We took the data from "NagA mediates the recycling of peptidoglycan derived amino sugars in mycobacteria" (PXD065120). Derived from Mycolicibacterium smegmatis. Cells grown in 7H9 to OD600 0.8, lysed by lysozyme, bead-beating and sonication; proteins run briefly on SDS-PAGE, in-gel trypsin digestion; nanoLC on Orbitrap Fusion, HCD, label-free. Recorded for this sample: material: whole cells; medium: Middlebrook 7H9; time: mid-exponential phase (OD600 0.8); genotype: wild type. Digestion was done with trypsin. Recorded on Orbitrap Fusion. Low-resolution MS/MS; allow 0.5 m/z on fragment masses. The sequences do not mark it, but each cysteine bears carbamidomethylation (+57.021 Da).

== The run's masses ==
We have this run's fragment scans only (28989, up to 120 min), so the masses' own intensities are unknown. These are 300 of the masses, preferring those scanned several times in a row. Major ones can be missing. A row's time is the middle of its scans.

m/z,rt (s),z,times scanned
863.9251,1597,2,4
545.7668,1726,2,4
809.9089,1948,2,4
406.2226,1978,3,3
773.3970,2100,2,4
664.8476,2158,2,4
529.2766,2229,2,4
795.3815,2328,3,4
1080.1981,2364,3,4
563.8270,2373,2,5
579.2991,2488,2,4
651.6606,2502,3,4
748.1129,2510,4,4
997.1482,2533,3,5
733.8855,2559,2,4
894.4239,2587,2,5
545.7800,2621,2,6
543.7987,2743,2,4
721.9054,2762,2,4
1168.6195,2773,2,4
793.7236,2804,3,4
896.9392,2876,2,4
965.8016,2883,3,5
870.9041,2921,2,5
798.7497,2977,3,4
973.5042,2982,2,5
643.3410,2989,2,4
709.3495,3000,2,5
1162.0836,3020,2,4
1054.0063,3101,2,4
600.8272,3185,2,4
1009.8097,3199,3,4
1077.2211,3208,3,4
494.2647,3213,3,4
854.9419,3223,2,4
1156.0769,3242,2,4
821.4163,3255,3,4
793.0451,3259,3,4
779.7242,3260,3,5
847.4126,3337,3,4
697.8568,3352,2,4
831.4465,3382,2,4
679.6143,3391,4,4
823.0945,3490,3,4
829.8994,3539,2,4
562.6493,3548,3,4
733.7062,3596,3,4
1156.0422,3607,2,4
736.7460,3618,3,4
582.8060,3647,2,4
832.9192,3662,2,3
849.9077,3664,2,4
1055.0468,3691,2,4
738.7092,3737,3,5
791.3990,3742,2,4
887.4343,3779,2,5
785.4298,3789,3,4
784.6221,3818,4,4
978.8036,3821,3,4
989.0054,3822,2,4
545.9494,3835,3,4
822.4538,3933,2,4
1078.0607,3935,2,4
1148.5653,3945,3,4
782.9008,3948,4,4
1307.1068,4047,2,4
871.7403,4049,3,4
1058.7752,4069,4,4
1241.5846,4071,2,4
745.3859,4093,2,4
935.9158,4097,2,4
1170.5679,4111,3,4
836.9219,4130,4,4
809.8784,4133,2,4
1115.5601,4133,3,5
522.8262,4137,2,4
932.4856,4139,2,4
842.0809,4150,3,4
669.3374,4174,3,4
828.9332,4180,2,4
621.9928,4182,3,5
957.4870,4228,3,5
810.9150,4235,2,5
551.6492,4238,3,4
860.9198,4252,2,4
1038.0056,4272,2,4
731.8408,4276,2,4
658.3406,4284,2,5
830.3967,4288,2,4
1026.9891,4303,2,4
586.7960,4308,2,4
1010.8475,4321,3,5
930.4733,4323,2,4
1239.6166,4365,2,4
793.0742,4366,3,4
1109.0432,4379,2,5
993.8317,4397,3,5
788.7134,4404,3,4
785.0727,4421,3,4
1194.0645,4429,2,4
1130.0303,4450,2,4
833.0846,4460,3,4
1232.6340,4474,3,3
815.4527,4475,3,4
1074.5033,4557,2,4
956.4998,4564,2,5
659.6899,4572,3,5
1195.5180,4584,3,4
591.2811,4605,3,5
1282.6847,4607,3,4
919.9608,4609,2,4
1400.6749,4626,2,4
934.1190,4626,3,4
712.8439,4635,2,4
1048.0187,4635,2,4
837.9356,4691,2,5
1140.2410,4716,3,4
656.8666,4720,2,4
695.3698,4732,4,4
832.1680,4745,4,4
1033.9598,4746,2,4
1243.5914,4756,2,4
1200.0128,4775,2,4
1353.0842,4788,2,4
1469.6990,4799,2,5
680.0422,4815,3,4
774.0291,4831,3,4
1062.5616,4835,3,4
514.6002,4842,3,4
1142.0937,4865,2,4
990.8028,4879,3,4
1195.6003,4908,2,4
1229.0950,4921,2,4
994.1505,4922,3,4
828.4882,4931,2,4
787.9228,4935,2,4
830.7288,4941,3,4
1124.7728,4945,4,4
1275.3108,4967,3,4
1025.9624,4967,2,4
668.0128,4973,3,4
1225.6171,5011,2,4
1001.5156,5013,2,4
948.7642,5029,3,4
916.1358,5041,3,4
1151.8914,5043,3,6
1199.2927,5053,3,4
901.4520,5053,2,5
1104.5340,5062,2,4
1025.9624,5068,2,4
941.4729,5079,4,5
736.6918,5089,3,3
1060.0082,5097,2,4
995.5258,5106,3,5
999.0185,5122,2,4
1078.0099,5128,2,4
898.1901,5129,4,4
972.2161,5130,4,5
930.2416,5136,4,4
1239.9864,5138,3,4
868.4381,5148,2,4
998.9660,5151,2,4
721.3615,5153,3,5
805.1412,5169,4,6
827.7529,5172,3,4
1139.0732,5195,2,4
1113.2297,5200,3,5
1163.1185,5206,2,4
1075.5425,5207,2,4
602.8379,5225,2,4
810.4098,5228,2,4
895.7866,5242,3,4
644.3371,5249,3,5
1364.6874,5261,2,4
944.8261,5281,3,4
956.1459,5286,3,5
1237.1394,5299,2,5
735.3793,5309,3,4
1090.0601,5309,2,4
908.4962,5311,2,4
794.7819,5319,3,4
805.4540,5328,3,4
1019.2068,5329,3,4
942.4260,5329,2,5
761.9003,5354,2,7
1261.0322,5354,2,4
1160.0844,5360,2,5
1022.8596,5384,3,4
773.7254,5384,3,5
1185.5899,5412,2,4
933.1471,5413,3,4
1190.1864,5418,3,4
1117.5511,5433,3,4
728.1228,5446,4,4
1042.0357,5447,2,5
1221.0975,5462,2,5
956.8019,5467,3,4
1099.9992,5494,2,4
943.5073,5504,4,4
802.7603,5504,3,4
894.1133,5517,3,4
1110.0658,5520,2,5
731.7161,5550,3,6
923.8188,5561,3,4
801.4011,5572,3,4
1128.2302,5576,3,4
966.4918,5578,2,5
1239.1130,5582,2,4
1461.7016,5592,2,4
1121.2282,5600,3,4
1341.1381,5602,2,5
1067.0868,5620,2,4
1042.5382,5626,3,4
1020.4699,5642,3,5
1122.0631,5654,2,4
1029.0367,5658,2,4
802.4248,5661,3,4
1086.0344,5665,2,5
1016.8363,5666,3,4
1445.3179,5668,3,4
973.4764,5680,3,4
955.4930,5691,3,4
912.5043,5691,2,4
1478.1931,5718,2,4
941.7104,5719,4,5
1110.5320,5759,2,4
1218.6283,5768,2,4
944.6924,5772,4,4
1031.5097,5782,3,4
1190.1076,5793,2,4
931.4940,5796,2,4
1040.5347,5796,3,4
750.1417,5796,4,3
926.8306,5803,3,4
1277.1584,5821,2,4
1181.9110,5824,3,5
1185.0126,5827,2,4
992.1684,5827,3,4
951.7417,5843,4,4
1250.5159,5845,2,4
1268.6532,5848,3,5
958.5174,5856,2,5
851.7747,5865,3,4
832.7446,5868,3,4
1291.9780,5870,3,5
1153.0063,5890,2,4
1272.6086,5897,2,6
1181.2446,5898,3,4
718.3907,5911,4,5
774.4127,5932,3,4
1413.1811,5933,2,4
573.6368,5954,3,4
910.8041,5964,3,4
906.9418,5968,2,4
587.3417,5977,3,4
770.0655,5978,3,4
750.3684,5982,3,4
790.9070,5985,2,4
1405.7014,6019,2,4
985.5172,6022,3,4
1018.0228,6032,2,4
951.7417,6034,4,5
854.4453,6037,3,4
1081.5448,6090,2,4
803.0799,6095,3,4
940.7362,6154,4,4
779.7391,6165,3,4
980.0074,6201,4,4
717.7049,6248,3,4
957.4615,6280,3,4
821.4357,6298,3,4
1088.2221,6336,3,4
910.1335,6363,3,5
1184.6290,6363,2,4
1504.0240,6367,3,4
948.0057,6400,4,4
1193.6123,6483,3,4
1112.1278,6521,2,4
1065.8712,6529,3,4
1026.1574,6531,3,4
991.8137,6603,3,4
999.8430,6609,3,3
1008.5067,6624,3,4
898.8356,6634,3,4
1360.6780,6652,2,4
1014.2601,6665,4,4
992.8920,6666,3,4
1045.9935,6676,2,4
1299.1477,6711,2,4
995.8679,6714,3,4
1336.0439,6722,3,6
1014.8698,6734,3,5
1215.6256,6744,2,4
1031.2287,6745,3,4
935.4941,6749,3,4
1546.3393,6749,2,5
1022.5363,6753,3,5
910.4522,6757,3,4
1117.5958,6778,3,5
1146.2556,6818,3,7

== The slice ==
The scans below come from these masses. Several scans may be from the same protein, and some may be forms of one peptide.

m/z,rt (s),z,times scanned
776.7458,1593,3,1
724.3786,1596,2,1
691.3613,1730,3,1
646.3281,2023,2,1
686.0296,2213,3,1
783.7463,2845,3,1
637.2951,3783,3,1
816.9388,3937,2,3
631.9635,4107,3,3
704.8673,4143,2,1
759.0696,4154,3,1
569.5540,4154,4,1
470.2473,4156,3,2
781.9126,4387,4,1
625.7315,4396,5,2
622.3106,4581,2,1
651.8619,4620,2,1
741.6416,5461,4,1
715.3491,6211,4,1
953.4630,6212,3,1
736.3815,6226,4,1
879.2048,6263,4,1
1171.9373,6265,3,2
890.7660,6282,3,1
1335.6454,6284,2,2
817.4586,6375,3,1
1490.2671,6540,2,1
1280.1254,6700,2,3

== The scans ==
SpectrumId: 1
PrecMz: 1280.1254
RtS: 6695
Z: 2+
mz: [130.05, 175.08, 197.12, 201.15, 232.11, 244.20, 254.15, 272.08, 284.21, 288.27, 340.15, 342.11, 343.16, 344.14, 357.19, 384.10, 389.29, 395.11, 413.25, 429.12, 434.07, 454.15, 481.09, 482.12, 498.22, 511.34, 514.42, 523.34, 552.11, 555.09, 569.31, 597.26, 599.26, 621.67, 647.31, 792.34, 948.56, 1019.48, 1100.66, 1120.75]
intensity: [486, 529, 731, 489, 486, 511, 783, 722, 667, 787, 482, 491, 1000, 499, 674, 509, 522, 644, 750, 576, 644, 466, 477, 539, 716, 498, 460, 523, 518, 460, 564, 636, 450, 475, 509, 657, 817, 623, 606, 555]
Explained peaks: 288.27 [y2] | 792.34 [y6] | 948.56 [y8] | 1019.48 [y9] | 1120.75 [y10] | 434.07 [b4] | 597.26 [b5] | 175.08 [y1 or a2]
First choice: SDCAYIGPVYAELTAGVEEFVLR, 0.90
Protein: Polyprenyl synthetase (MSMEG_4240, A0R029)

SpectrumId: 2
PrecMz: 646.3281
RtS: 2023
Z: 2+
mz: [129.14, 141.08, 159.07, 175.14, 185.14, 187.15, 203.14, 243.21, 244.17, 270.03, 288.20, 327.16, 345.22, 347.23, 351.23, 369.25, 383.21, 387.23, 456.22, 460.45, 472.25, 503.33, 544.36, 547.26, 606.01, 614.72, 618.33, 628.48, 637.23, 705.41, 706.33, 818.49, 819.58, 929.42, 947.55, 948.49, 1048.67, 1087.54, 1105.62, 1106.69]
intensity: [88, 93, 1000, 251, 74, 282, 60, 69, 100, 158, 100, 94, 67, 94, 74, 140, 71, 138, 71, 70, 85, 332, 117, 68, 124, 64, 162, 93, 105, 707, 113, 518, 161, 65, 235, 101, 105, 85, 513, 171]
Explained peaks: 175.14 [y1] | 503.33 [y4] | 618.33 [y5] | 705.41 [y6] | 818.49 [y7] | 947.55 [y8] | 1048.67 [y9] | 1105.62 [y10] | 187.15 [b2] | 244.17 [b3] | 345.22 [b4] | 929.42 [y8-H2O] | 1087.54 [y10-H2O] | 544.36 [y10-H2O(2+)] | 327.16 [b4-H2O] | 456.22 [b5-H2O] | 159.07 [a2] | 637.23 [p-H2O(2+)] | 706.33 [y6 M+1] | 819.58 [y7 M+1] | 948.49 [y8 M+1] | 1106.69 [y10 M+1]
First choice: SVGTELSDTQVR, 0.99
Protein: Polyprenyl synthetase (MSMEG_4240, A0R029)

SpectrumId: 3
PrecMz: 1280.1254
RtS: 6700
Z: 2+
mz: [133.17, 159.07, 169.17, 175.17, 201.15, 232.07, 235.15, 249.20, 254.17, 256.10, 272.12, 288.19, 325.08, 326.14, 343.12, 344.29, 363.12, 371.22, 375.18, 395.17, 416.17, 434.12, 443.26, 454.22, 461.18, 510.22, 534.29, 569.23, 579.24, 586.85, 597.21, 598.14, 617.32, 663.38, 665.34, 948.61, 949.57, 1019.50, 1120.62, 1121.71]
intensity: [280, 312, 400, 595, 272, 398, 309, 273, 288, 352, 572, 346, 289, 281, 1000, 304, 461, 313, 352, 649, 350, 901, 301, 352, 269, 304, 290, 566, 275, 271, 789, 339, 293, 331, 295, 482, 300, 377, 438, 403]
The same precursor as scan 1 and at about the same time. Shared peaks include scan 1's b4, b5, y2, y8, y9 and y10.
Explained peaks: 175.17 [y1] | 288.19 [y2] | 534.29 [y4] | 663.38 [y5] | 948.61 [y8] | 1019.50 [y9] | 1120.62 [y10] | 617.32 [y11(2+)] | 363.12 [b3] | 434.12 [b4] | 597.21 [b5] | 416.17 [b4-H2O] | 579.24 [b5-H2O] | 569.23 [a5] | 598.14 [b5 M+1] | 949.57 [y8 M+1]
First choice: SDCAYIGPVYAELTAGVEEFVLR, 0.99
Protein: Polyprenyl synthetase (MSMEG_4240, A0R029)

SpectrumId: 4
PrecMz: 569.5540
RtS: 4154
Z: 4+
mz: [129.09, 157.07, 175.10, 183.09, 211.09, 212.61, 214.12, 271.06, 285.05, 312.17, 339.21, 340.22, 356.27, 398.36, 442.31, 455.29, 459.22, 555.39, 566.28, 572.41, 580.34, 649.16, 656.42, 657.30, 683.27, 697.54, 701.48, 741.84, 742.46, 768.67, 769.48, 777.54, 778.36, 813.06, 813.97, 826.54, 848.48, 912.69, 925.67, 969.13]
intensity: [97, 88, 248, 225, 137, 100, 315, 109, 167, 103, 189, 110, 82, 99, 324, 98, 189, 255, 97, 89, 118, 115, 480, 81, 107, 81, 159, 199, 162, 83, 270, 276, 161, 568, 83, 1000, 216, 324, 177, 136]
Explained peaks: 175.10 [y1] | 312.17 [y2] | 459.22 [y3] | 572.41 [y4] | 701.48 [y5] | 649.16 [y10(2+)] | 741.84 [y12(2+)] | 777.54 [y13(2+)] | 813.06 [y14(2+)] | 848.48 [y15(2+)] | 566.28 [y15(3+)] | 912.69 [y17(2+)] | 969.13 [y18(2+)] | 211.09 [b2] | 339.21 [b3] | 580.34 [b6] | 697.54 [y11-H2O(2+)] | 183.09 [a2] | 157.07 [y1-H2O or y2(2+)]
First choice: PLQLGAAAAADRPDVQELFHR, 0.99
Protein: Polyprenyl synthetase (MSMEG_4240, A0R029)

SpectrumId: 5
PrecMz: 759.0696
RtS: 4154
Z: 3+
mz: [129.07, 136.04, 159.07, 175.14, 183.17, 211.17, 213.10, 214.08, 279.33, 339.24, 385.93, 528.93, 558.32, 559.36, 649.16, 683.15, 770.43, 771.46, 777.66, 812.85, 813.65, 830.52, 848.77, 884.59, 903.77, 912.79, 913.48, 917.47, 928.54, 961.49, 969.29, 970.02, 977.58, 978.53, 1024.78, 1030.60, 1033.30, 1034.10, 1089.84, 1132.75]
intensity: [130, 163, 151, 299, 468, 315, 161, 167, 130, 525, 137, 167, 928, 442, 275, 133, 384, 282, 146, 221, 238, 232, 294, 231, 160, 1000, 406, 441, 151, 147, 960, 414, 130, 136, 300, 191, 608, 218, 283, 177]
The same neutral mass as scan 4, in a different charge state and at about the same time. The peaks in common include that scan's b3, y1, y10(2+), y13(2+), y14(2+), y15(2+), y17(2+) and y18(2+).
Explained peaks: 175.14 [y1] | 928.54 [y7] | 649.16 [y10(2+)] | 777.66 [y13(2+)] | 812.85 [y14(2+)] | 848.77 [y15(2+)] | 912.79 [y17(2+)] | 969.29 [y18(2+)] | 1033.30 [y19(2+)] | 1089.84 [y20(2+)] | 211.17 [b2] | 339.24 [b3] | 961.49 [b11-H2O] | 183.17 [a2]
First choice: PLQLGAAAAADRPDVQELFHR, 0.99
Protein: Polyprenyl synthetase (MSMEG_4240, A0R029)

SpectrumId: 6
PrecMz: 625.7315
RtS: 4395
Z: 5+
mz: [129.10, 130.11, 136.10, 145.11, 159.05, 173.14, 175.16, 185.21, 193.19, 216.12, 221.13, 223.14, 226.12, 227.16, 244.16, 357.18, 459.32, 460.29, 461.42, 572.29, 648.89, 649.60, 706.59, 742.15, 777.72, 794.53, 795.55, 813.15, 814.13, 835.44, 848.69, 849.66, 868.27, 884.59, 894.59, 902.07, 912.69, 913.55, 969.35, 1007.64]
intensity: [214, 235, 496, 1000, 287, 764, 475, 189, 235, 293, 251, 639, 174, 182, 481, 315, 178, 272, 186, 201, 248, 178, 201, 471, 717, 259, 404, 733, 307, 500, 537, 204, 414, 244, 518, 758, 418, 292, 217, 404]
Relative to scan 5, the neutral mass is about 849.43 Da heavier. The peaks in common include scan 5's y1, y10(2+), y14(2+), y15(2+), y17(2+) and y18(2+).
Explained peaks: 175.16 [y1] | 459.32 [y3] | 572.29 [y4] | 648.89 [y10(2+)] | 813.15 [y14(2+)] | 848.69 [y15(2+)] | 912.69 [y17(2+)] | 969.35 [y18(2+)] | 173.14 [b2] | 145.11 [a2] | 706.59 [y11(2+) or b14-H2O(2+)] | 742.15 [y12(2+) or b15-H2O(2+)] | 777.72 [b16-H2O(2+) or y13(2+)] | 136.10 [immonium Y]
First choice: TASYTVARPLQLGAAAAADRPDVQELFHR, 0.90
Protein: Polyprenyl synthetase (MSMEG_4240, A0R029)

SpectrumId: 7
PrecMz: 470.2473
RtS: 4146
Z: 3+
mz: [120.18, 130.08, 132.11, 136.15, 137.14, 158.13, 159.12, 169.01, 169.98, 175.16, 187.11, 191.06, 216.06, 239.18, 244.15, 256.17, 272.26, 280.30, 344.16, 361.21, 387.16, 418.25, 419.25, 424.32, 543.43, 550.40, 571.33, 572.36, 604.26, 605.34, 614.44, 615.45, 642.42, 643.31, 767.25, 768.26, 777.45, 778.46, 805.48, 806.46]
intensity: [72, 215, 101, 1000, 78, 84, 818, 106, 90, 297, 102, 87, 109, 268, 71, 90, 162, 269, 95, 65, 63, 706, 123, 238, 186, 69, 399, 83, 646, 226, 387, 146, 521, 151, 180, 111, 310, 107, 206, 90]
Explained peaks: 175.16 [y1] | 361.21 [y2] | 418.25 [y3] | 604.26 [y4] | 767.25 [y5] | 256.17 [b2] | 424.32 [b4] | 571.33 [b5] | 642.42 [b6] | 805.48 [b7] | 158.13 [y1-NH3] | 344.16 [y2-NH3] | 239.18 [b2-NH3] | 120.18 [immonium F] | 136.15 [immonium Y] | 159.12 [immonium W] | 419.25 [y3 M+1] | 572.36 [b5 M+1] | 605.34 [y4 M+1] | 643.31 [b6 M+1] | 768.26 [y5 M+1] | 806.46 [b7 M+1]
First choice: VRPAFAYWGWR, 0.99
Protein: Polyprenyl synthetase (MSMEG_4240, A0R029)

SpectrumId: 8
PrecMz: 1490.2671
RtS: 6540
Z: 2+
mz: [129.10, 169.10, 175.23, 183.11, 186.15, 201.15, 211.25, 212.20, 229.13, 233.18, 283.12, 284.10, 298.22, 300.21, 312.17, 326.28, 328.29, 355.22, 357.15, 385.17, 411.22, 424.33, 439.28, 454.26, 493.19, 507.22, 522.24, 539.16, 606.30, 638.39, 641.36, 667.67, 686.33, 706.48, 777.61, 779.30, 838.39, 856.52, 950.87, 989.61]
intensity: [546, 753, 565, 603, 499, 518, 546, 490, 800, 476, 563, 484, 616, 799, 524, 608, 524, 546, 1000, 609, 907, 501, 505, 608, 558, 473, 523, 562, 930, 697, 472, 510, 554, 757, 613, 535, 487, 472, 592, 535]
Explained peaks: 706.48 [y7] | 777.61 [y8] | 989.61 [y10] | 201.15 [b2] | 856.52 [b9] | 129.10 [y1-H2O] | 183.11 [b2-H2O] | 355.22 [b4-NH3] | 411.22 [b5-H2O] | 638.39 [b7-H2O] | 838.39 [b9-H2O]
First choice: EAGNGQVAELAPGGPDSIVDLLVATGLSNSK, 0.60
Protein: Tyrosine--tRNA ligase (tyrS, A0QYR4), if the peptide is right

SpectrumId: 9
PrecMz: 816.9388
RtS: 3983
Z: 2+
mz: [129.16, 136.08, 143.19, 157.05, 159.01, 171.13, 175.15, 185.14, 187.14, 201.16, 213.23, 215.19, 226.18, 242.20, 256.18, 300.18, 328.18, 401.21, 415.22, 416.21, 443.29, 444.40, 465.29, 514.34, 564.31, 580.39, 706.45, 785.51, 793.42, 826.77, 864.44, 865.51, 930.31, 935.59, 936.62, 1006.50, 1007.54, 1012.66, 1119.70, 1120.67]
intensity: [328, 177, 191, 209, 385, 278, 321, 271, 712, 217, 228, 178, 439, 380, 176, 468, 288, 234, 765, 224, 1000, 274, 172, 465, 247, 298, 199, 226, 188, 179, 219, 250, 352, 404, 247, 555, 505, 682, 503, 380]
Explained peaks: 443.29 [y4] | 580.39 [y5] | 793.42 [y7] | 864.44 [y8] | 935.59 [y9] | 1006.50 [y10] | 1119.70 [y11] | 187.14 [b2] | 300.18 [b3] | 415.22 [b4] | 514.34 [b5] | 129.16 [y1-H2O] | 201.16 [y2-NH3] | 328.18 [y3-H2O] | 159.01 [a2] | 416.21 [b4 M+1] | 444.40 [y4 M+1] | 936.62 [y9 M+1] | 1120.67 [y11 M+1]
First choice: DALDVLAAANVHPQAK, 0.99
Protein: Polyprenyl synthetase (MSMEG_4240, A0R029)

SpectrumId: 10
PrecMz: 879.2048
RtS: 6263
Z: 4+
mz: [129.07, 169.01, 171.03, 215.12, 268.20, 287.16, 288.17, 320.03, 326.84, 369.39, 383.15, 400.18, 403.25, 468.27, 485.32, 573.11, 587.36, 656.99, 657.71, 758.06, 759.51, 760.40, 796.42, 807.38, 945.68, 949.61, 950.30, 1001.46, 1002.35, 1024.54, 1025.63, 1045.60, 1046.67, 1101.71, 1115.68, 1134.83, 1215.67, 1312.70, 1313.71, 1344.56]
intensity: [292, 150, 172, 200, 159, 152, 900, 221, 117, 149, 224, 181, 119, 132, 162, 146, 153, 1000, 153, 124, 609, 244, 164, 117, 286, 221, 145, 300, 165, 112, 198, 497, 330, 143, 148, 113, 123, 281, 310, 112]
Explained peaks: 288.17 [y2] | 403.25 [y3] | 759.51 [y7] | 1045.60 [y10] | 573.11 [y11(2+)] | 1215.67 [y12] | 1312.70 [y13] | 656.99 [y13(2+)] | 1115.68 [y22(2+)] | 796.42 [y23(3+)] | 1001.46 [y29(3+)] | 171.03 [b2] | 400.18 [b4] | 758.06 [b14(2+)] | 807.38 [b15(2+)] | 1101.71 [b21(2+)] | 268.20 [b3-NH3] | 383.15 [b4-NH3] | 485.32 [a5] | 1313.71 [y25(2+) or b26(2+)] | 760.40 [y7 M+1] | 1046.67 [y10 M+1]
First choice: IGNDLGVAFQLRDDVLGVFGDPAVTGKPSGDDLR, 0.90
Protein: Polyprenyl synthetase (MSMEG_4240, A0R029)

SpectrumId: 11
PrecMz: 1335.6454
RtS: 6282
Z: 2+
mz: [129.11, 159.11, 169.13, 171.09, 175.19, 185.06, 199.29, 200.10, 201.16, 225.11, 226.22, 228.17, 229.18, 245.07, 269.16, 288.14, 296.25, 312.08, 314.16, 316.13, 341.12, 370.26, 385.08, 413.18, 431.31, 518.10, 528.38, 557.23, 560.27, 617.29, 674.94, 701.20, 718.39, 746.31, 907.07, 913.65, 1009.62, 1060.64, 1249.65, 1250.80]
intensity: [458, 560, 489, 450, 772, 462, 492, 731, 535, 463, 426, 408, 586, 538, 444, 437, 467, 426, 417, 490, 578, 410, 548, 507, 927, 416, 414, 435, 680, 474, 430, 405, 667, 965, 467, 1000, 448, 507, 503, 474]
Explained peaks: 175.19 [y1] | 1009.62 [y8] | 913.65 [y15(2+)] | 229.18 [b2] | 316.13 [b3] | 431.31 [b4] | 560.27 [b5] | 746.31 [b6] | 413.18 [b4-H2O] | 718.39 [a6] | 288.14 [a3 or y2] | 159.11 [immonium W]
First choice: VESDEWVPQESDFLHEGWLVLR, 0.90
Protein: Tyrosine--tRNA ligase (tyrS, A0QYR4)

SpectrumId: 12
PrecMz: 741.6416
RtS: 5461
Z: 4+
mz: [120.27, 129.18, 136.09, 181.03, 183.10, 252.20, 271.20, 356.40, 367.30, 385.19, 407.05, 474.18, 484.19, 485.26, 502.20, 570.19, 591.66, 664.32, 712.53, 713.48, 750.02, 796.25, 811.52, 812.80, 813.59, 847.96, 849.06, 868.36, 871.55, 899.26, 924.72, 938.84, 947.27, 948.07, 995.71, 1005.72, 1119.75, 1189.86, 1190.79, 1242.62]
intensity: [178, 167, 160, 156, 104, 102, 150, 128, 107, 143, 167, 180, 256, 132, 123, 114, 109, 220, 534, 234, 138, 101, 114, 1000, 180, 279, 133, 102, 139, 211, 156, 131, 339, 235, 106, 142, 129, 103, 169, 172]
Explained peaks: 712.53 [y6] | 811.52 [y7] | 924.72 [y8] | 1189.86 [y11] | 812.80 [y15(2+)] | 847.96 [y16(2+)] | 947.27 [y18(2+)] | 271.20 [y2-NH3] | 995.71 [y19-H2O(2+)] | 385.19 [b4-H2O] | 484.19 [b5-H2O or y4-H2O] | 502.20 [b5 or y4] | 120.27 [immonium F] | 136.09 [immonium Y] | 713.48 [y6 M+1]
First choice: GPM(+15.99)TVYSGFDPTAPSLHAGHLVPLLTLR, 0.90
Protein: Tyrosine--tRNA ligase (tyrS, A0QYR4)

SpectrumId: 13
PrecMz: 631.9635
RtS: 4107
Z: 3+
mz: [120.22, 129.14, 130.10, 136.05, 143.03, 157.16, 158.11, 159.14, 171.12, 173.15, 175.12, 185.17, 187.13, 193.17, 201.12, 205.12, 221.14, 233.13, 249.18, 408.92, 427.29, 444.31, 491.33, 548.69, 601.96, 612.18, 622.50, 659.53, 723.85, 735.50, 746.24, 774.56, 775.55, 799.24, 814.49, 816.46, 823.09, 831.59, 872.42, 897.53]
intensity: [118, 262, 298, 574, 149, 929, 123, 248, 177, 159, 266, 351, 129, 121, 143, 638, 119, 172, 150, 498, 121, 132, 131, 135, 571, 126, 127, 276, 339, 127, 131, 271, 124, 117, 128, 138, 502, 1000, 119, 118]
Explained peaks: 175.12 [y1] | 444.31 [y3] | 816.46 [y6] | 408.92 [y6(2+)] | 601.96 [y10(2+)] | 723.85 [y12(2+)] | 774.56 [y13(2+)] | 831.59 [y14(2+)] | 233.13 [b2] | 157.16 [y1-H2O] | 427.29 [y3-NH3] | 205.12 [a2] | 659.53 [y11(2+) or b12-H2O(2+)] | 159.14 [immonium W]
First choice: TMNTEDTVADWADRIR, 0.99
Protein: Tyrosine--tRNA ligase (tyrS, A0QYR4)

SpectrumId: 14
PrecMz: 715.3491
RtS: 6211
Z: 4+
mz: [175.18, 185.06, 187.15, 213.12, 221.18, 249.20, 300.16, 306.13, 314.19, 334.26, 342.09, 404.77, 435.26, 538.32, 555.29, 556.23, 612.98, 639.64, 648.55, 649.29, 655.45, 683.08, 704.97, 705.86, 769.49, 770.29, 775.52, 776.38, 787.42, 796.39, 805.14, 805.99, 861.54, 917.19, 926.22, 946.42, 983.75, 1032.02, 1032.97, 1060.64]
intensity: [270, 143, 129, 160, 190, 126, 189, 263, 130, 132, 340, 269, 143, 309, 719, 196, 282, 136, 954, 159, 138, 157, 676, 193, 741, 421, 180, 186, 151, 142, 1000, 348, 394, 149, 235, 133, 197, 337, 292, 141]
Explained peaks: 175.18 [y1] | 221.18 [y3(2+)] | 538.32 [y4] | 404.77 [y6(2+)] | 555.29 [y9(2+)] | 612.98 [y10(2+)] | 648.55 [y11(2+)] | 704.97 [y12(2+)] | 769.49 [y13(2+)] | 805.14 [y14(2+)] | 861.54 [y15(2+)] | 926.22 [y16(2+)] | 983.75 [y17(2+)] | 1032.02 [y18(2+)] | 334.26 [b2] | 435.26 [b3] | 796.39 [b6] | 917.19 [y16-H2O(2+)] | 306.13 [a2]
First choice: WFTFLTPDELAELADATENRPHER, 0.99
Protein: Tyrosine--tRNA ligase (tyrS, A0QYR4)

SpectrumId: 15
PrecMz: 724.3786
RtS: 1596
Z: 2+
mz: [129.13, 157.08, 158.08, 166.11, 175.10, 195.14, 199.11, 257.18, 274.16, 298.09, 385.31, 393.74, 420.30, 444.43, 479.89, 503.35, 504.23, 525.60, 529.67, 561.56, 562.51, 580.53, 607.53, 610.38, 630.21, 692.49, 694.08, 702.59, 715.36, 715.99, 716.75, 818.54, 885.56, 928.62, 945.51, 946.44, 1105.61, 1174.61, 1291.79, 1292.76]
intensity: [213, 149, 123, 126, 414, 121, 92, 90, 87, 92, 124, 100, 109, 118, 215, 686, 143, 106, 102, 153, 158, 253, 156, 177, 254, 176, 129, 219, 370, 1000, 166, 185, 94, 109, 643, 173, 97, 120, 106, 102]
Relative to scan 2, this peptide measures about 156.10 Da heavier. Recurring here: that scan's y1, y4, y7 and y10.
Explained peaks: 175.10 [y1] | 274.16 [y2] | 503.35 [y4] | 818.54 [y7] | 1105.61 [y10] | 1291.79 [y12] | 630.21 [b6] | 945.51 [b9] | 1174.61 [b11] | 157.08 [y1-H2O] | 257.18 [y2-NH3] | 385.31 [y3-NH3] | 928.62 [b9-NH3] | 129.13 [a1] | 715.36 [p-H2O(2+)] | 504.23 [y4 M+1] | 946.44 [b9 M+1] | 1292.76 [y12 M+1]
First choice: RSVGTELSDTQVR, 0.99
Protein: Polyprenyl synthetase (MSMEG_4240, A0R029)

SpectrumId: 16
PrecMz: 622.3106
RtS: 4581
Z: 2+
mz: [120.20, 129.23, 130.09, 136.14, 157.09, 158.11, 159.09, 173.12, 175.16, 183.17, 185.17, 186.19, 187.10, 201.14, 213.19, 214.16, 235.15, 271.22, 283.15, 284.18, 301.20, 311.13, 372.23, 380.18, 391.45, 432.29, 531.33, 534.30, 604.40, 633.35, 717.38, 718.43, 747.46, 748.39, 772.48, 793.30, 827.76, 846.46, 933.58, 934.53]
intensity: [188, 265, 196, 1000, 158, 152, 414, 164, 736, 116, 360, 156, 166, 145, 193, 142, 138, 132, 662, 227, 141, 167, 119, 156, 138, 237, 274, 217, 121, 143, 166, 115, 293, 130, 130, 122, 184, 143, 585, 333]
Explained peaks: 175.16 [y1] | 534.30 [y4] | 633.35 [y5] | 747.46 [y6] | 846.46 [y7] | 933.58 [y8] | 311.13 [b2] | 157.09 [y1-H2O] | 380.18 [b3-H2O] | 283.15 [a2] | 120.20 [immonium F] | 748.39 [y6 M+1] | 934.53 [y8 M+1]
First choice: YFSVNVMLDR, 0.99
Protein: Tyrosine--tRNA ligase (tyrS, A0QYR4)

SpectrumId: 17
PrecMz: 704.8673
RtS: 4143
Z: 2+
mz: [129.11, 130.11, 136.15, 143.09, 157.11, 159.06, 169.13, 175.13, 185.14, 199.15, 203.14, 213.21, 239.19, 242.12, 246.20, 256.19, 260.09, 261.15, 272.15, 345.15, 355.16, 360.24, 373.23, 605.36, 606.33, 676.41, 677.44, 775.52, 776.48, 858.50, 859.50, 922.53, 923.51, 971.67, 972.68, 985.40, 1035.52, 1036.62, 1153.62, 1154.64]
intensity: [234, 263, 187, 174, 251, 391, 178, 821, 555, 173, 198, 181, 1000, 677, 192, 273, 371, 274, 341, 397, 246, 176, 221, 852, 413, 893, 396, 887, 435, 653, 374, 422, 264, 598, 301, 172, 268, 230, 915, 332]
Explained peaks: 175.13 [y1] | 985.40 [y7] | 1153.62 [y9] | 256.19 [b2] | 157.11 [y1-H2O] | 239.19 [b2-NH3] | 136.15 [immonium Y] | 159.06 [immonium W] | 1154.64 [y9 M+1]
First choice: VRPAFAYWGWR, 0.90
Protein: Polyprenyl synthetase (MSMEG_4240, A0R029)

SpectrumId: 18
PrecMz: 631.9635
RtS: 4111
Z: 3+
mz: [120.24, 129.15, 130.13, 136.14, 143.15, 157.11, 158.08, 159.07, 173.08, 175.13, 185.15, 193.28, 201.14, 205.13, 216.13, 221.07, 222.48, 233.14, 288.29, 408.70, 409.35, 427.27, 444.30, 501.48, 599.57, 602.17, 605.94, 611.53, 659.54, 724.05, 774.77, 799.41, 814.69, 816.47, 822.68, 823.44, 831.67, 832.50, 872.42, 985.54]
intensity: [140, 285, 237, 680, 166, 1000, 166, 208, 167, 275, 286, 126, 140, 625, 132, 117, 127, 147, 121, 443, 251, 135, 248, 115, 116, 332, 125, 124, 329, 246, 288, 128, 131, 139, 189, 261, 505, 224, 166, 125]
The same precursor as scan 13 and at about the same time. Recurring here: that scan's y1, y3, y6, y6(2+), y10(2+), y12(2+), y13(2+) and y14(2+).
Explained peaks: 175.13 [y1] | 288.29 [y2] | 444.30 [y3] | 816.47 [y6] | 408.70 [y6(2+)] | 602.17 [y10(2+)] | 659.54 [y11(2+)] | 724.05 [y12(2+)] | 774.77 [y13(2+)] | 831.67 [y14(2+)] | 233.14 [b2] | 157.11 [y1-H2O] | 427.27 [y3-NH3] | 799.41 [y6-NH3] | 985.54 [y8-NH3] | 205.13 [a2] | 159.07 [immonium W]
First choice: TMNTEDTVADWADRIR, 0.99
Protein: Tyrosine--tRNA ligase (tyrS, A0QYR4)

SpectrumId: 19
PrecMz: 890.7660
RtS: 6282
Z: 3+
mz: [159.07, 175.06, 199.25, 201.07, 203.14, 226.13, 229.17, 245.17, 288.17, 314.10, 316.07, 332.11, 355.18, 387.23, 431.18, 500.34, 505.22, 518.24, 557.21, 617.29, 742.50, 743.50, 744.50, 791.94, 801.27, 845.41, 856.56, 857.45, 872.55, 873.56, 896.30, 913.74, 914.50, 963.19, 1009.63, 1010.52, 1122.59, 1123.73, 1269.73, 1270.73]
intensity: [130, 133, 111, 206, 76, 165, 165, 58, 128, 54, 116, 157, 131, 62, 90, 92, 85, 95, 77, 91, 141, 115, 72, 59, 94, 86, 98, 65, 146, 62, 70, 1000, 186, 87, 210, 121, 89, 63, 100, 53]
The same neutral mass as scan 11, at another charge and at about the same time. Shared peaks include that scan's b2, b3, b4, y1, y8 and y15(2+).
Explained peaks: 175.06 [y1] | 288.17 [y2] | 387.23 [y3] | 500.34 [y4] | 743.50 [y6] | 872.55 [y7] | 1009.63 [y8] | 505.22 [y8(2+)] | 1122.59 [y9] | 1269.73 [y10] | 801.27 [y13(2+)] | 913.74 [y15(2+)] | 963.19 [y16(2+)] | 229.17 [b2] | 316.07 [b3] | 431.18 [b4] | 845.41 [b7] | 791.94 [y13-H2O(2+)] | 201.07 [a2] | 159.07 [immonium W] | 744.50 [y6 M+1] | 873.56 [y7 M+1] | 1010.52 [y8 M+1] | 1123.73 [y9 M+1] | 1270.73 [y10 M+1]
First choice: VESDEWVPQESDFLHEGWLVLR, 0.99
Protein: Tyrosine--tRNA ligase (tyrS, A0QYR4)

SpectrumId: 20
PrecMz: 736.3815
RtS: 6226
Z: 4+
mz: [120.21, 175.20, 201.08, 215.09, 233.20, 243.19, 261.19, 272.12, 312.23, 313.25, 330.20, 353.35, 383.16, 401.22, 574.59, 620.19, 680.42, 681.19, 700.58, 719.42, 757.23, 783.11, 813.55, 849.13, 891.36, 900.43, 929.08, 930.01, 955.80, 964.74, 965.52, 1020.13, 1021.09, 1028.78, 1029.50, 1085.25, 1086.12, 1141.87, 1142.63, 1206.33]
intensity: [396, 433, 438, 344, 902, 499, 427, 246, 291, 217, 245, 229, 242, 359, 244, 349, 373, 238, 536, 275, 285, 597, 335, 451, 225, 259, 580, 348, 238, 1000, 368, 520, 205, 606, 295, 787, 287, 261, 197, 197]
Explained peaks: 175.20 [y1] | 353.35 [y6(2+)] | 574.59 [y10(2+)] | 700.58 [y12(2+)] | 757.23 [y13(2+)] | 813.55 [y14(2+)] | 849.13 [y15(2+)] | 929.08 [y16(2+)] | 964.74 [y17(2+)] | 1028.78 [y18(2+)] | 1085.25 [y19(2+)] | 1141.87 [y20(2+)] | 1206.33 [y21(2+)] | 261.19 [b2] | 243.19 [b2-H2O] | 330.20 [b3-H2O] | 401.22 [b4-H2O] | 233.20 [a2] | 120.21 [immonium F]
First choice: LFSALELLQACALIHDDVIDDSATRR, 0.99
Protein: Polyprenyl synthetase (MSMEG_4240, A0R029)

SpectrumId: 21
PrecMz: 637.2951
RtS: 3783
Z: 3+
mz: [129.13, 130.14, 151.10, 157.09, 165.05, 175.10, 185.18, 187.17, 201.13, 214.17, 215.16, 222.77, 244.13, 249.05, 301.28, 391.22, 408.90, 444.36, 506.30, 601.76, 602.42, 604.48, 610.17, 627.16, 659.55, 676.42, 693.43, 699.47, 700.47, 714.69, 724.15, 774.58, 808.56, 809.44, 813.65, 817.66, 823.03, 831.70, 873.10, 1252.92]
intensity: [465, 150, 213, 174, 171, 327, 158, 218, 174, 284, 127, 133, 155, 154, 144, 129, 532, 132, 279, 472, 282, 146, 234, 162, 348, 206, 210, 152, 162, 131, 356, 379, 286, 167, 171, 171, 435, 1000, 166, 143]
Against scan 13, this peptide measures about 15.99 Da heavier. The peaks in common include that scan's y1, y3, y6(2+), y10(2+), y12(2+), y13(2+) and y14(2+). Shifted by that mass: that scan's b2 to 249.05.
Explained peaks: 175.10 [y1] | 444.36 [y3] | 222.77 [y3(2+)] | 408.90 [y6(2+)] | 601.76 [y10(2+)] | 659.55 [y11(2+)] | 724.15 [y12(2+)] | 774.58 [y13(2+)] | 831.70 [y14(2+)] | 249.05 [b2] | 676.42 [b12(2+)] | 157.09 [y1-H2O]
First choice: TM(+15.99)NTEDTVADWADRIR, 0.99
Protein: Tyrosine--tRNA ligase (tyrS, A0QYR4)

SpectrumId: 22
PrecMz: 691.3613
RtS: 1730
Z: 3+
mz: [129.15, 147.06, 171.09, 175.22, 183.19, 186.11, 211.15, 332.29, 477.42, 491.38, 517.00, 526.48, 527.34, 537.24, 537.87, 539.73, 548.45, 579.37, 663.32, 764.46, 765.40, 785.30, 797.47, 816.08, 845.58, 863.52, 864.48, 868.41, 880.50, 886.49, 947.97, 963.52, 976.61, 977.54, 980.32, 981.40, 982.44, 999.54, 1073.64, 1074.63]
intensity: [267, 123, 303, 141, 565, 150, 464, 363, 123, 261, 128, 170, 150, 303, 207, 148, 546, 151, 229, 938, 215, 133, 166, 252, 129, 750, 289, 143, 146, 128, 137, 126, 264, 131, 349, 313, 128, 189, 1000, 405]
Explained peaks: 147.06 [y1] | 332.29 [y3] | 548.45 [y5] | 663.32 [y6] | 764.46 [y7] | 863.52 [y8] | 976.61 [y9] | 1073.64 [y10] | 537.24 [y10(2+)] | 816.08 [y15(2+)] | 980.32 [y19(2+)] | 171.09 [b2] | 579.37 [b6] | 797.47 [b8] | 999.54 [b10] | 963.52 [b19(2+)] | 129.15 [y1-H2O] | 845.58 [y8-H2O] | 880.50 [b9-H2O] | 491.38 [b10-H2O(2+)] | 539.73 [b11-H2O(2+)] | 765.40 [y7 M+1] | 864.48 [y8 M+1] | 977.54 [y9 M+1] | 1074.63 [y10 M+1]
First choice: IGATVHAM(+15.99)TTPLVTDSEGKK, 0.99
Protein: Tyrosine--tRNA ligase (tyrS, A0QYR4)

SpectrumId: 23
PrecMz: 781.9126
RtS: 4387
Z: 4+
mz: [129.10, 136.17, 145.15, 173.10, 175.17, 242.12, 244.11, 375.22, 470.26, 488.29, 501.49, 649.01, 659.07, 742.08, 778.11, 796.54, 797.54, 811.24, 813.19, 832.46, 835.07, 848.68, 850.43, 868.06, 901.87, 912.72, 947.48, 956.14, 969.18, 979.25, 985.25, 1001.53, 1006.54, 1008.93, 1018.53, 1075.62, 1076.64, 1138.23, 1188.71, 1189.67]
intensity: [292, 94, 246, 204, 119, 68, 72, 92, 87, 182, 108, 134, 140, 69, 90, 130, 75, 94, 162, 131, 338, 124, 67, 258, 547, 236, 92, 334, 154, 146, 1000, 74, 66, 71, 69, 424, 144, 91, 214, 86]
Same neutral mass as scan 6, at another charge and at about the same time. The peaks in common include scan 6's b2, y1, y10(2+), y17(2+) and y18(2+).
Explained peaks: 175.17 [y1] | 649.01 [y10(2+)] | 912.72 [y17(2+)] | 969.18 [y18(2+)] | 1138.23 [y21(2+)] | 835.07 [y23(3+)] | 868.06 [y24(3+)] | 901.87 [y25(3+)] | 956.14 [y26(3+)] | 985.25 [y27(3+)] | 1008.93 [y28(3+)] | 173.10 [b2] | 850.43 [b8] | 947.48 [b9] | 1188.71 [b11] | 242.12 [b3-H2O] | 832.46 [b8-H2O] | 145.15 [a2] | 813.19 [y14(2+) or b17-H2O(2+)] | 848.68 [y15(2+) or b18-H2O(2+)] | 136.17 [immonium Y] | 1189.67 [b11 M+1]
First choice: TASYTVARPLQLGAAAAADRPDVQELFHR, 0.99
Protein: Polyprenyl synthetase (MSMEG_4240, A0R029)

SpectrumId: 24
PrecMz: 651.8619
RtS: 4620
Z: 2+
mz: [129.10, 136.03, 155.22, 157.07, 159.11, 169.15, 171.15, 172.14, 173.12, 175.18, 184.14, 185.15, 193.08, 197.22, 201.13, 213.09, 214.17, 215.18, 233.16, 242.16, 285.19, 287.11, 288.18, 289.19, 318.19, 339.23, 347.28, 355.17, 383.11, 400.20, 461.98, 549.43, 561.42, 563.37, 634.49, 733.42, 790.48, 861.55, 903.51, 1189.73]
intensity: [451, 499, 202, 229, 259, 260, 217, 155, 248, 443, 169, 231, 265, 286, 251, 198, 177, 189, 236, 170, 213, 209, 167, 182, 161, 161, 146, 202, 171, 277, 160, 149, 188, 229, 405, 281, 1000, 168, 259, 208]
Explained peaks: 175.18 [y1] | 563.37 [y4] | 634.49 [y5] | 733.42 [y6] | 790.48 [y7] | 903.51 [y8] | 1189.73 [y11] | 171.15 [b2] | 285.19 [b3] | 400.20 [b4] | 157.07 [y1-H2O] | 383.11 [b4-NH3]
First choice: IGNDLGVAFQLR, 0.99
Protein: Polyprenyl synthetase (MSMEG_4240, A0R029)

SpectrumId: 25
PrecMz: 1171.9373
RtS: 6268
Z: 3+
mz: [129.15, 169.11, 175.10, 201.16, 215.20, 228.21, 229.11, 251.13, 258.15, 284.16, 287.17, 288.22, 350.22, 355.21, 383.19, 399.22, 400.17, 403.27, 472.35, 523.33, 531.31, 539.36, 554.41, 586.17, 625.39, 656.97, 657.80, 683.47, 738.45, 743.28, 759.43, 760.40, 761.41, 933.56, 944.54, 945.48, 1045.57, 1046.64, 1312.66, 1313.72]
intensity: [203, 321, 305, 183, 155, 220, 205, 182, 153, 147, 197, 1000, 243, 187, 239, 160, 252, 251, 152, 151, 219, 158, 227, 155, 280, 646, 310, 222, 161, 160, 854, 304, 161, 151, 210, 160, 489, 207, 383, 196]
The same neutral mass as scan 10, in a different charge state and at about the same time. Recurring here: scan 10's b4, y2, y3, y7, y10, y13 and y13(2+).
Explained peaks: 175.10 [y1] | 288.22 [y2] | 403.27 [y3] | 759.43 [y7] | 944.54 [y9] | 1045.57 [y10] | 523.33 [y10(2+)] | 1312.66 [y13] | 656.97 [y13(2+)] | 400.17 [b4] | 383.19 [b4-NH3] | 760.40 [y7 M+1] | 945.48 [y9 M+1] | 1046.64 [y10 M+1] | 1313.72 [y13 M+1]
First choice: IGNDLGVAFQLRDDVLGVFGDPAVTGKPSGDDLR, 0.90
Protein: Polyprenyl synthetase (MSMEG_4240, A0R029)

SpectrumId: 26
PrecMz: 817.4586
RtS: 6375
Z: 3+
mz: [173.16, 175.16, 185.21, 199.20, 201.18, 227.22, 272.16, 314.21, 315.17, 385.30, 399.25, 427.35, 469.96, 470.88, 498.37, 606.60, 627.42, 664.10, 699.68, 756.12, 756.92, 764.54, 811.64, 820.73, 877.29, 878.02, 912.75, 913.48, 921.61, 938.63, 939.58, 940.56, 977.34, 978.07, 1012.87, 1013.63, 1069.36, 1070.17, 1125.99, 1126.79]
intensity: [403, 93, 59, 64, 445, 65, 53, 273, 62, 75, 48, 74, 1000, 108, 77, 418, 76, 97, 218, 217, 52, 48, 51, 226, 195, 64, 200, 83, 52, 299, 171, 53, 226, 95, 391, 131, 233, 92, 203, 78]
Explained peaks: 175.16 [y1] | 938.63 [y9] | 469.96 [y9(2+)] | 606.60 [y12(2+)] | 664.10 [y13(2+)] | 756.12 [y15(2+)] | 820.73 [y16(2+)] | 877.29 [y17(2+)] | 912.75 [y18(2+)] | 977.34 [y19(2+)] | 1012.87 [y20(2+)] | 1069.36 [y21(2+)] | 1125.99 [y22(2+)] | 201.18 [b2] | 314.21 [b3] | 498.37 [b5] | 627.42 [b6] | 921.61 [y9-NH3] | 173.16 [a2] | 699.68 [y14(2+) or b14(2+)] | 939.58 [y9 M+1]
First choice: TVLLAEALELADASDPAAAALLRR, 0.99
Protein: Polyprenyl synthetase (MSMEG_4240, A0R029)

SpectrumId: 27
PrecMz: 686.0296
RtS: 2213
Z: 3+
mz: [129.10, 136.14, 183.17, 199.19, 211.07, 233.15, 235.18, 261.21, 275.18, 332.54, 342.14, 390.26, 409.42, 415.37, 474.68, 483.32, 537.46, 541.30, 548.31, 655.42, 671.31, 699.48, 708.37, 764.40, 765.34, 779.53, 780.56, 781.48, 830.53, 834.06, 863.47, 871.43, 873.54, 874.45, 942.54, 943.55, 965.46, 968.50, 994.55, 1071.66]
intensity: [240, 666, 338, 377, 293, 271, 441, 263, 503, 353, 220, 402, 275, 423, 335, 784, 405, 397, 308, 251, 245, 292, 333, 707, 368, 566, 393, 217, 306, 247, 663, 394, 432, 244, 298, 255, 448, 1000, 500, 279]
Compared with scan 22, this peptide measures about 16.00 Da lighter. Recurring here: that scan's y5, y7, y8 and y10(2+).
Explained peaks: 275.18 [y2] | 548.31 [y5] | 764.40 [y7] | 863.47 [y8] | 537.46 [y10(2+)] | 129.10 [y1-H2O] | 765.34 [y7 M+1]
First choice: IGATVHAMTTPLVTDSEGKK, 0.90
Protein: Tyrosine--tRNA ligase (tyrS, A0QYR4)

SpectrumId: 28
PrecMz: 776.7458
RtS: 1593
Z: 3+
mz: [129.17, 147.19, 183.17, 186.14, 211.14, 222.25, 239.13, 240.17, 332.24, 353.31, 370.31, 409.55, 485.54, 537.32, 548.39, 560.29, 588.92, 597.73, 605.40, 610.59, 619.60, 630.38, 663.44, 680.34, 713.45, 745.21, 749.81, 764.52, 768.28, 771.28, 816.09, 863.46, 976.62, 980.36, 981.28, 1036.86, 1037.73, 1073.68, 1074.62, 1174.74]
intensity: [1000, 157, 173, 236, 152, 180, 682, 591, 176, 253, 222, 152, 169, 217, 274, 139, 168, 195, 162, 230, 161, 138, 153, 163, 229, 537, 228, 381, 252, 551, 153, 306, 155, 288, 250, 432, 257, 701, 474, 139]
Compared with scan 22, the neutral mass is about 256.15 Da heavier. Recurring here: that scan's y6, y7, y8, y9, y10, y10(2+), y15(2+) and y19(2+).
Explained peaks: 147.19 [y1] | 548.39 [y5] | 663.44 [y6] | 764.52 [y7] | 863.46 [y8] | 976.62 [y9] | 1073.68 [y10] | 537.32 [y10(2+)] | 1174.74 [y11] | 816.09 [y15(2+)] | 980.36 [y19(2+)] | 1036.86 [y20(2+)] | 370.31 [b3] | 239.13 [b2-H2O] | 353.31 [b3-NH3] | 619.60 [b12-H2O(2+)] | 129.17 [y1-H2O or b2(2+)] | 332.24 [y3 or y6(2+)] | 1074.62 [y10 M+1]
First choice: QKIGATVHAM(+15.99)TTPLVTDSEGKK, 0.99
Protein: Tyrosine--tRNA ligase (tyrS, A0QYR4)

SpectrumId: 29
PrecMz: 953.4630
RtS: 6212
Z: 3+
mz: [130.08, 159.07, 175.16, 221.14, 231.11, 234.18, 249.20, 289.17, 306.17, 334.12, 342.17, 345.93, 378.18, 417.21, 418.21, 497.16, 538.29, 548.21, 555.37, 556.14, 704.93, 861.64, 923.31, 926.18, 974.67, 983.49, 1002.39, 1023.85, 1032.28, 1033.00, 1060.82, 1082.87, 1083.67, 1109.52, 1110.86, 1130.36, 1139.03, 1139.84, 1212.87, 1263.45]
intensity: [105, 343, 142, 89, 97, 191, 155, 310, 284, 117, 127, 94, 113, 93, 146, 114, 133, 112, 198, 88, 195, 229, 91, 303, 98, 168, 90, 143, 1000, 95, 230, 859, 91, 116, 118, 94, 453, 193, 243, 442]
The same neutral mass as scan 14, at another charge and at about the same time. Shared peaks include scan 14's y3(2+), y4, y9(2+), y12(2+), y15(2+), y16(2+), y17(2+) and y18(2+).
Explained peaks: 175.16 [y1] | 221.14 [y3(2+)] | 538.29 [y4] | 1109.52 [y9] | 555.37 [y9(2+)] | 704.93 [y12(2+)] | 861.64 [y15(2+)] | 926.18 [y16(2+)] | 983.49 [y17(2+)] | 1032.28 [y18(2+)] | 1139.03 [y20(2+)] | 1212.87 [y21(2+)] | 1263.45 [y22(2+)] | 334.12 [b2] | 974.67 [y17-H2O(2+)] | 417.21 [b3-H2O] | 306.17 [a2] | 1082.87 [y19(2+) or b19(2+)] | 159.07 [immonium W]
First choice: WFTFLTPDELAELADATENRPHER, 0.99
Protein: Tyrosine--tRNA ligase (tyrS, A0QYR4)

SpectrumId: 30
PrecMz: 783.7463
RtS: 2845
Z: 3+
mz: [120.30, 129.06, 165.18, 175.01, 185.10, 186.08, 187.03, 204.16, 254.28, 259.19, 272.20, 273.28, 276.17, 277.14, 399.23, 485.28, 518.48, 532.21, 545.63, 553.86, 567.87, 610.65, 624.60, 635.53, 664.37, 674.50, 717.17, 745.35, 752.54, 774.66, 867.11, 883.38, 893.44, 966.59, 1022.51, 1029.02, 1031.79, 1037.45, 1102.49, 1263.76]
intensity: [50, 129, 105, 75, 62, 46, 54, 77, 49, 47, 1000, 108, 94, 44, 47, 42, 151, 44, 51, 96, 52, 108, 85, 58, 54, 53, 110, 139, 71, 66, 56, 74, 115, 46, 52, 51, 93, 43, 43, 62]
Explained peaks: 175.01 [y1] | 272.20 [y2] | 745.35 [y7] | 1102.49 [y12] | 1037.45 [y21(2+)] | 276.17 [b2] | 532.21 [b5] | 518.48 [b9(2+)] | 567.87 [b10(2+)] | 624.60 [b11(2+)] | 717.17 [b14(2+)] | 752.54 [b15(2+)] | 259.19 [b2-NH3]
First choice: FQQAGHRPIVLAGGATGMIGDPR, 0.99
Protein: Tyrosine--tRNA ligase (tyrS, A0QYR4)

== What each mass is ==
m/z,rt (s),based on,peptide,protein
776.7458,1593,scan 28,QKIGATVHAM(+15.99)TTPLVTDSEGKK,tyrS
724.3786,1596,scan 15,RSVGTELSDTQVR,Polyprenyl synthetase (A0R029)
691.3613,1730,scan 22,IGATVHAM(+15.99)TTPLVTDSEGKK,tyrS
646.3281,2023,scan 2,SVGTELSDTQVR,Polyprenyl synthetase (A0R029)
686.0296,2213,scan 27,IGATVHAMTTPLVTDSEGKK,tyrS
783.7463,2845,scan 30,FQQAGHRPIVLAGGATGMIGDPR,tyrS
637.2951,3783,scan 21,TM(+15.99)NTEDTVADWADRIR,tyrS
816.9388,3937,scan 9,DALDVLAAANVHPQAK,Polyprenyl synthetase (A0R029)
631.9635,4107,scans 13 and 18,TMNTEDTVADWADRIR,tyrS
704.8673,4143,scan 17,VRPAFAYWGWR,Polyprenyl synthetase (A0R029)
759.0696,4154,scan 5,PLQLGAAAAADRPDVQELFHR,Polyprenyl synthetase (A0R029)
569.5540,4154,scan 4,PLQLGAAAAADRPDVQELFHR,Polyprenyl synthetase (A0R029)
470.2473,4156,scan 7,VRPAFAYWGWR,Polyprenyl synthetase (A0R029)
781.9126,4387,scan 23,TASYTVARPLQLGAAAAADRPDVQELFHR,Polyprenyl synthetase (A0R029)
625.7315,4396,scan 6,TASYTVARPLQLGAAAAADRPDVQELFHR,Polyprenyl synthetase (A0R029)
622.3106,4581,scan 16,YFSVNVMLDR,tyrS
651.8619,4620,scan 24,IGNDLGVAFQLR,Polyprenyl synthetase (A0R029)
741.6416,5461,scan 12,GPM(+15.99)TVYSGFDPTAPSLHAGHLVPLLTLR,tyrS
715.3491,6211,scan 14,WFTFLTPDELAELADATENRPHER,tyrS
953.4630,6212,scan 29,WFTFLTPDELAELADATENRPHER,tyrS
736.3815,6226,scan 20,LFSALELLQACALIHDDVIDDSATRR,Polyprenyl synthetase (A0R029)
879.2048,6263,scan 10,IGNDLGVAFQLRDDVLGVFGDPAVTGKPSGDDLR,Polyprenyl synthetase (A0R029)
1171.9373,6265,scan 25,IGNDLGVAFQLRDDVLGVFGDPAVTGKPSGDDLR,Polyprenyl synthetase (A0R029)
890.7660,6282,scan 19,VESDEWVPQESDFLHEGWLVLR,tyrS
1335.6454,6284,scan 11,VESDEWVPQESDFLHEGWLVLR,tyrS
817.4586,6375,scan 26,TVLLAEALELADASDPAAAALLRR,Polyprenyl synthetase (A0R029)
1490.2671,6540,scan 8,EAGNGQVAELAPGGPDSIVDLLVATGLSNSK (uncertain),"tyrS, if the peptide is right"
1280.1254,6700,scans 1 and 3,SDCAYIGPVYAELTAGVEEFVLR,Polyprenyl synthetase (A0R029)

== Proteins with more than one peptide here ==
- Scans 1, 2, 3, 4, 5, 6, 7, 9, 10, 15, 17, 20, 23, 24, 25 and 26: 11 peptides of Polyprenyl synthetase (MSMEG_4240, A0R029). These scans cover residues 28-50, 55-65, 82-107, 205-267, 272-307 and 332-347 of its 362 residues.
- Scans 11, 12, 13, 14, 16, 18, 19, 21, 22, 27, 28, 29 and 30: 8 peptides of Tyrosine--tRNA ligase (tyrS, A0QYR4). These scans cover residues 38-65, 67-89, 95-110, 150-159, 217-238, 278-301 and 400-421 of its 440 residues. Scan 8 may belong here too.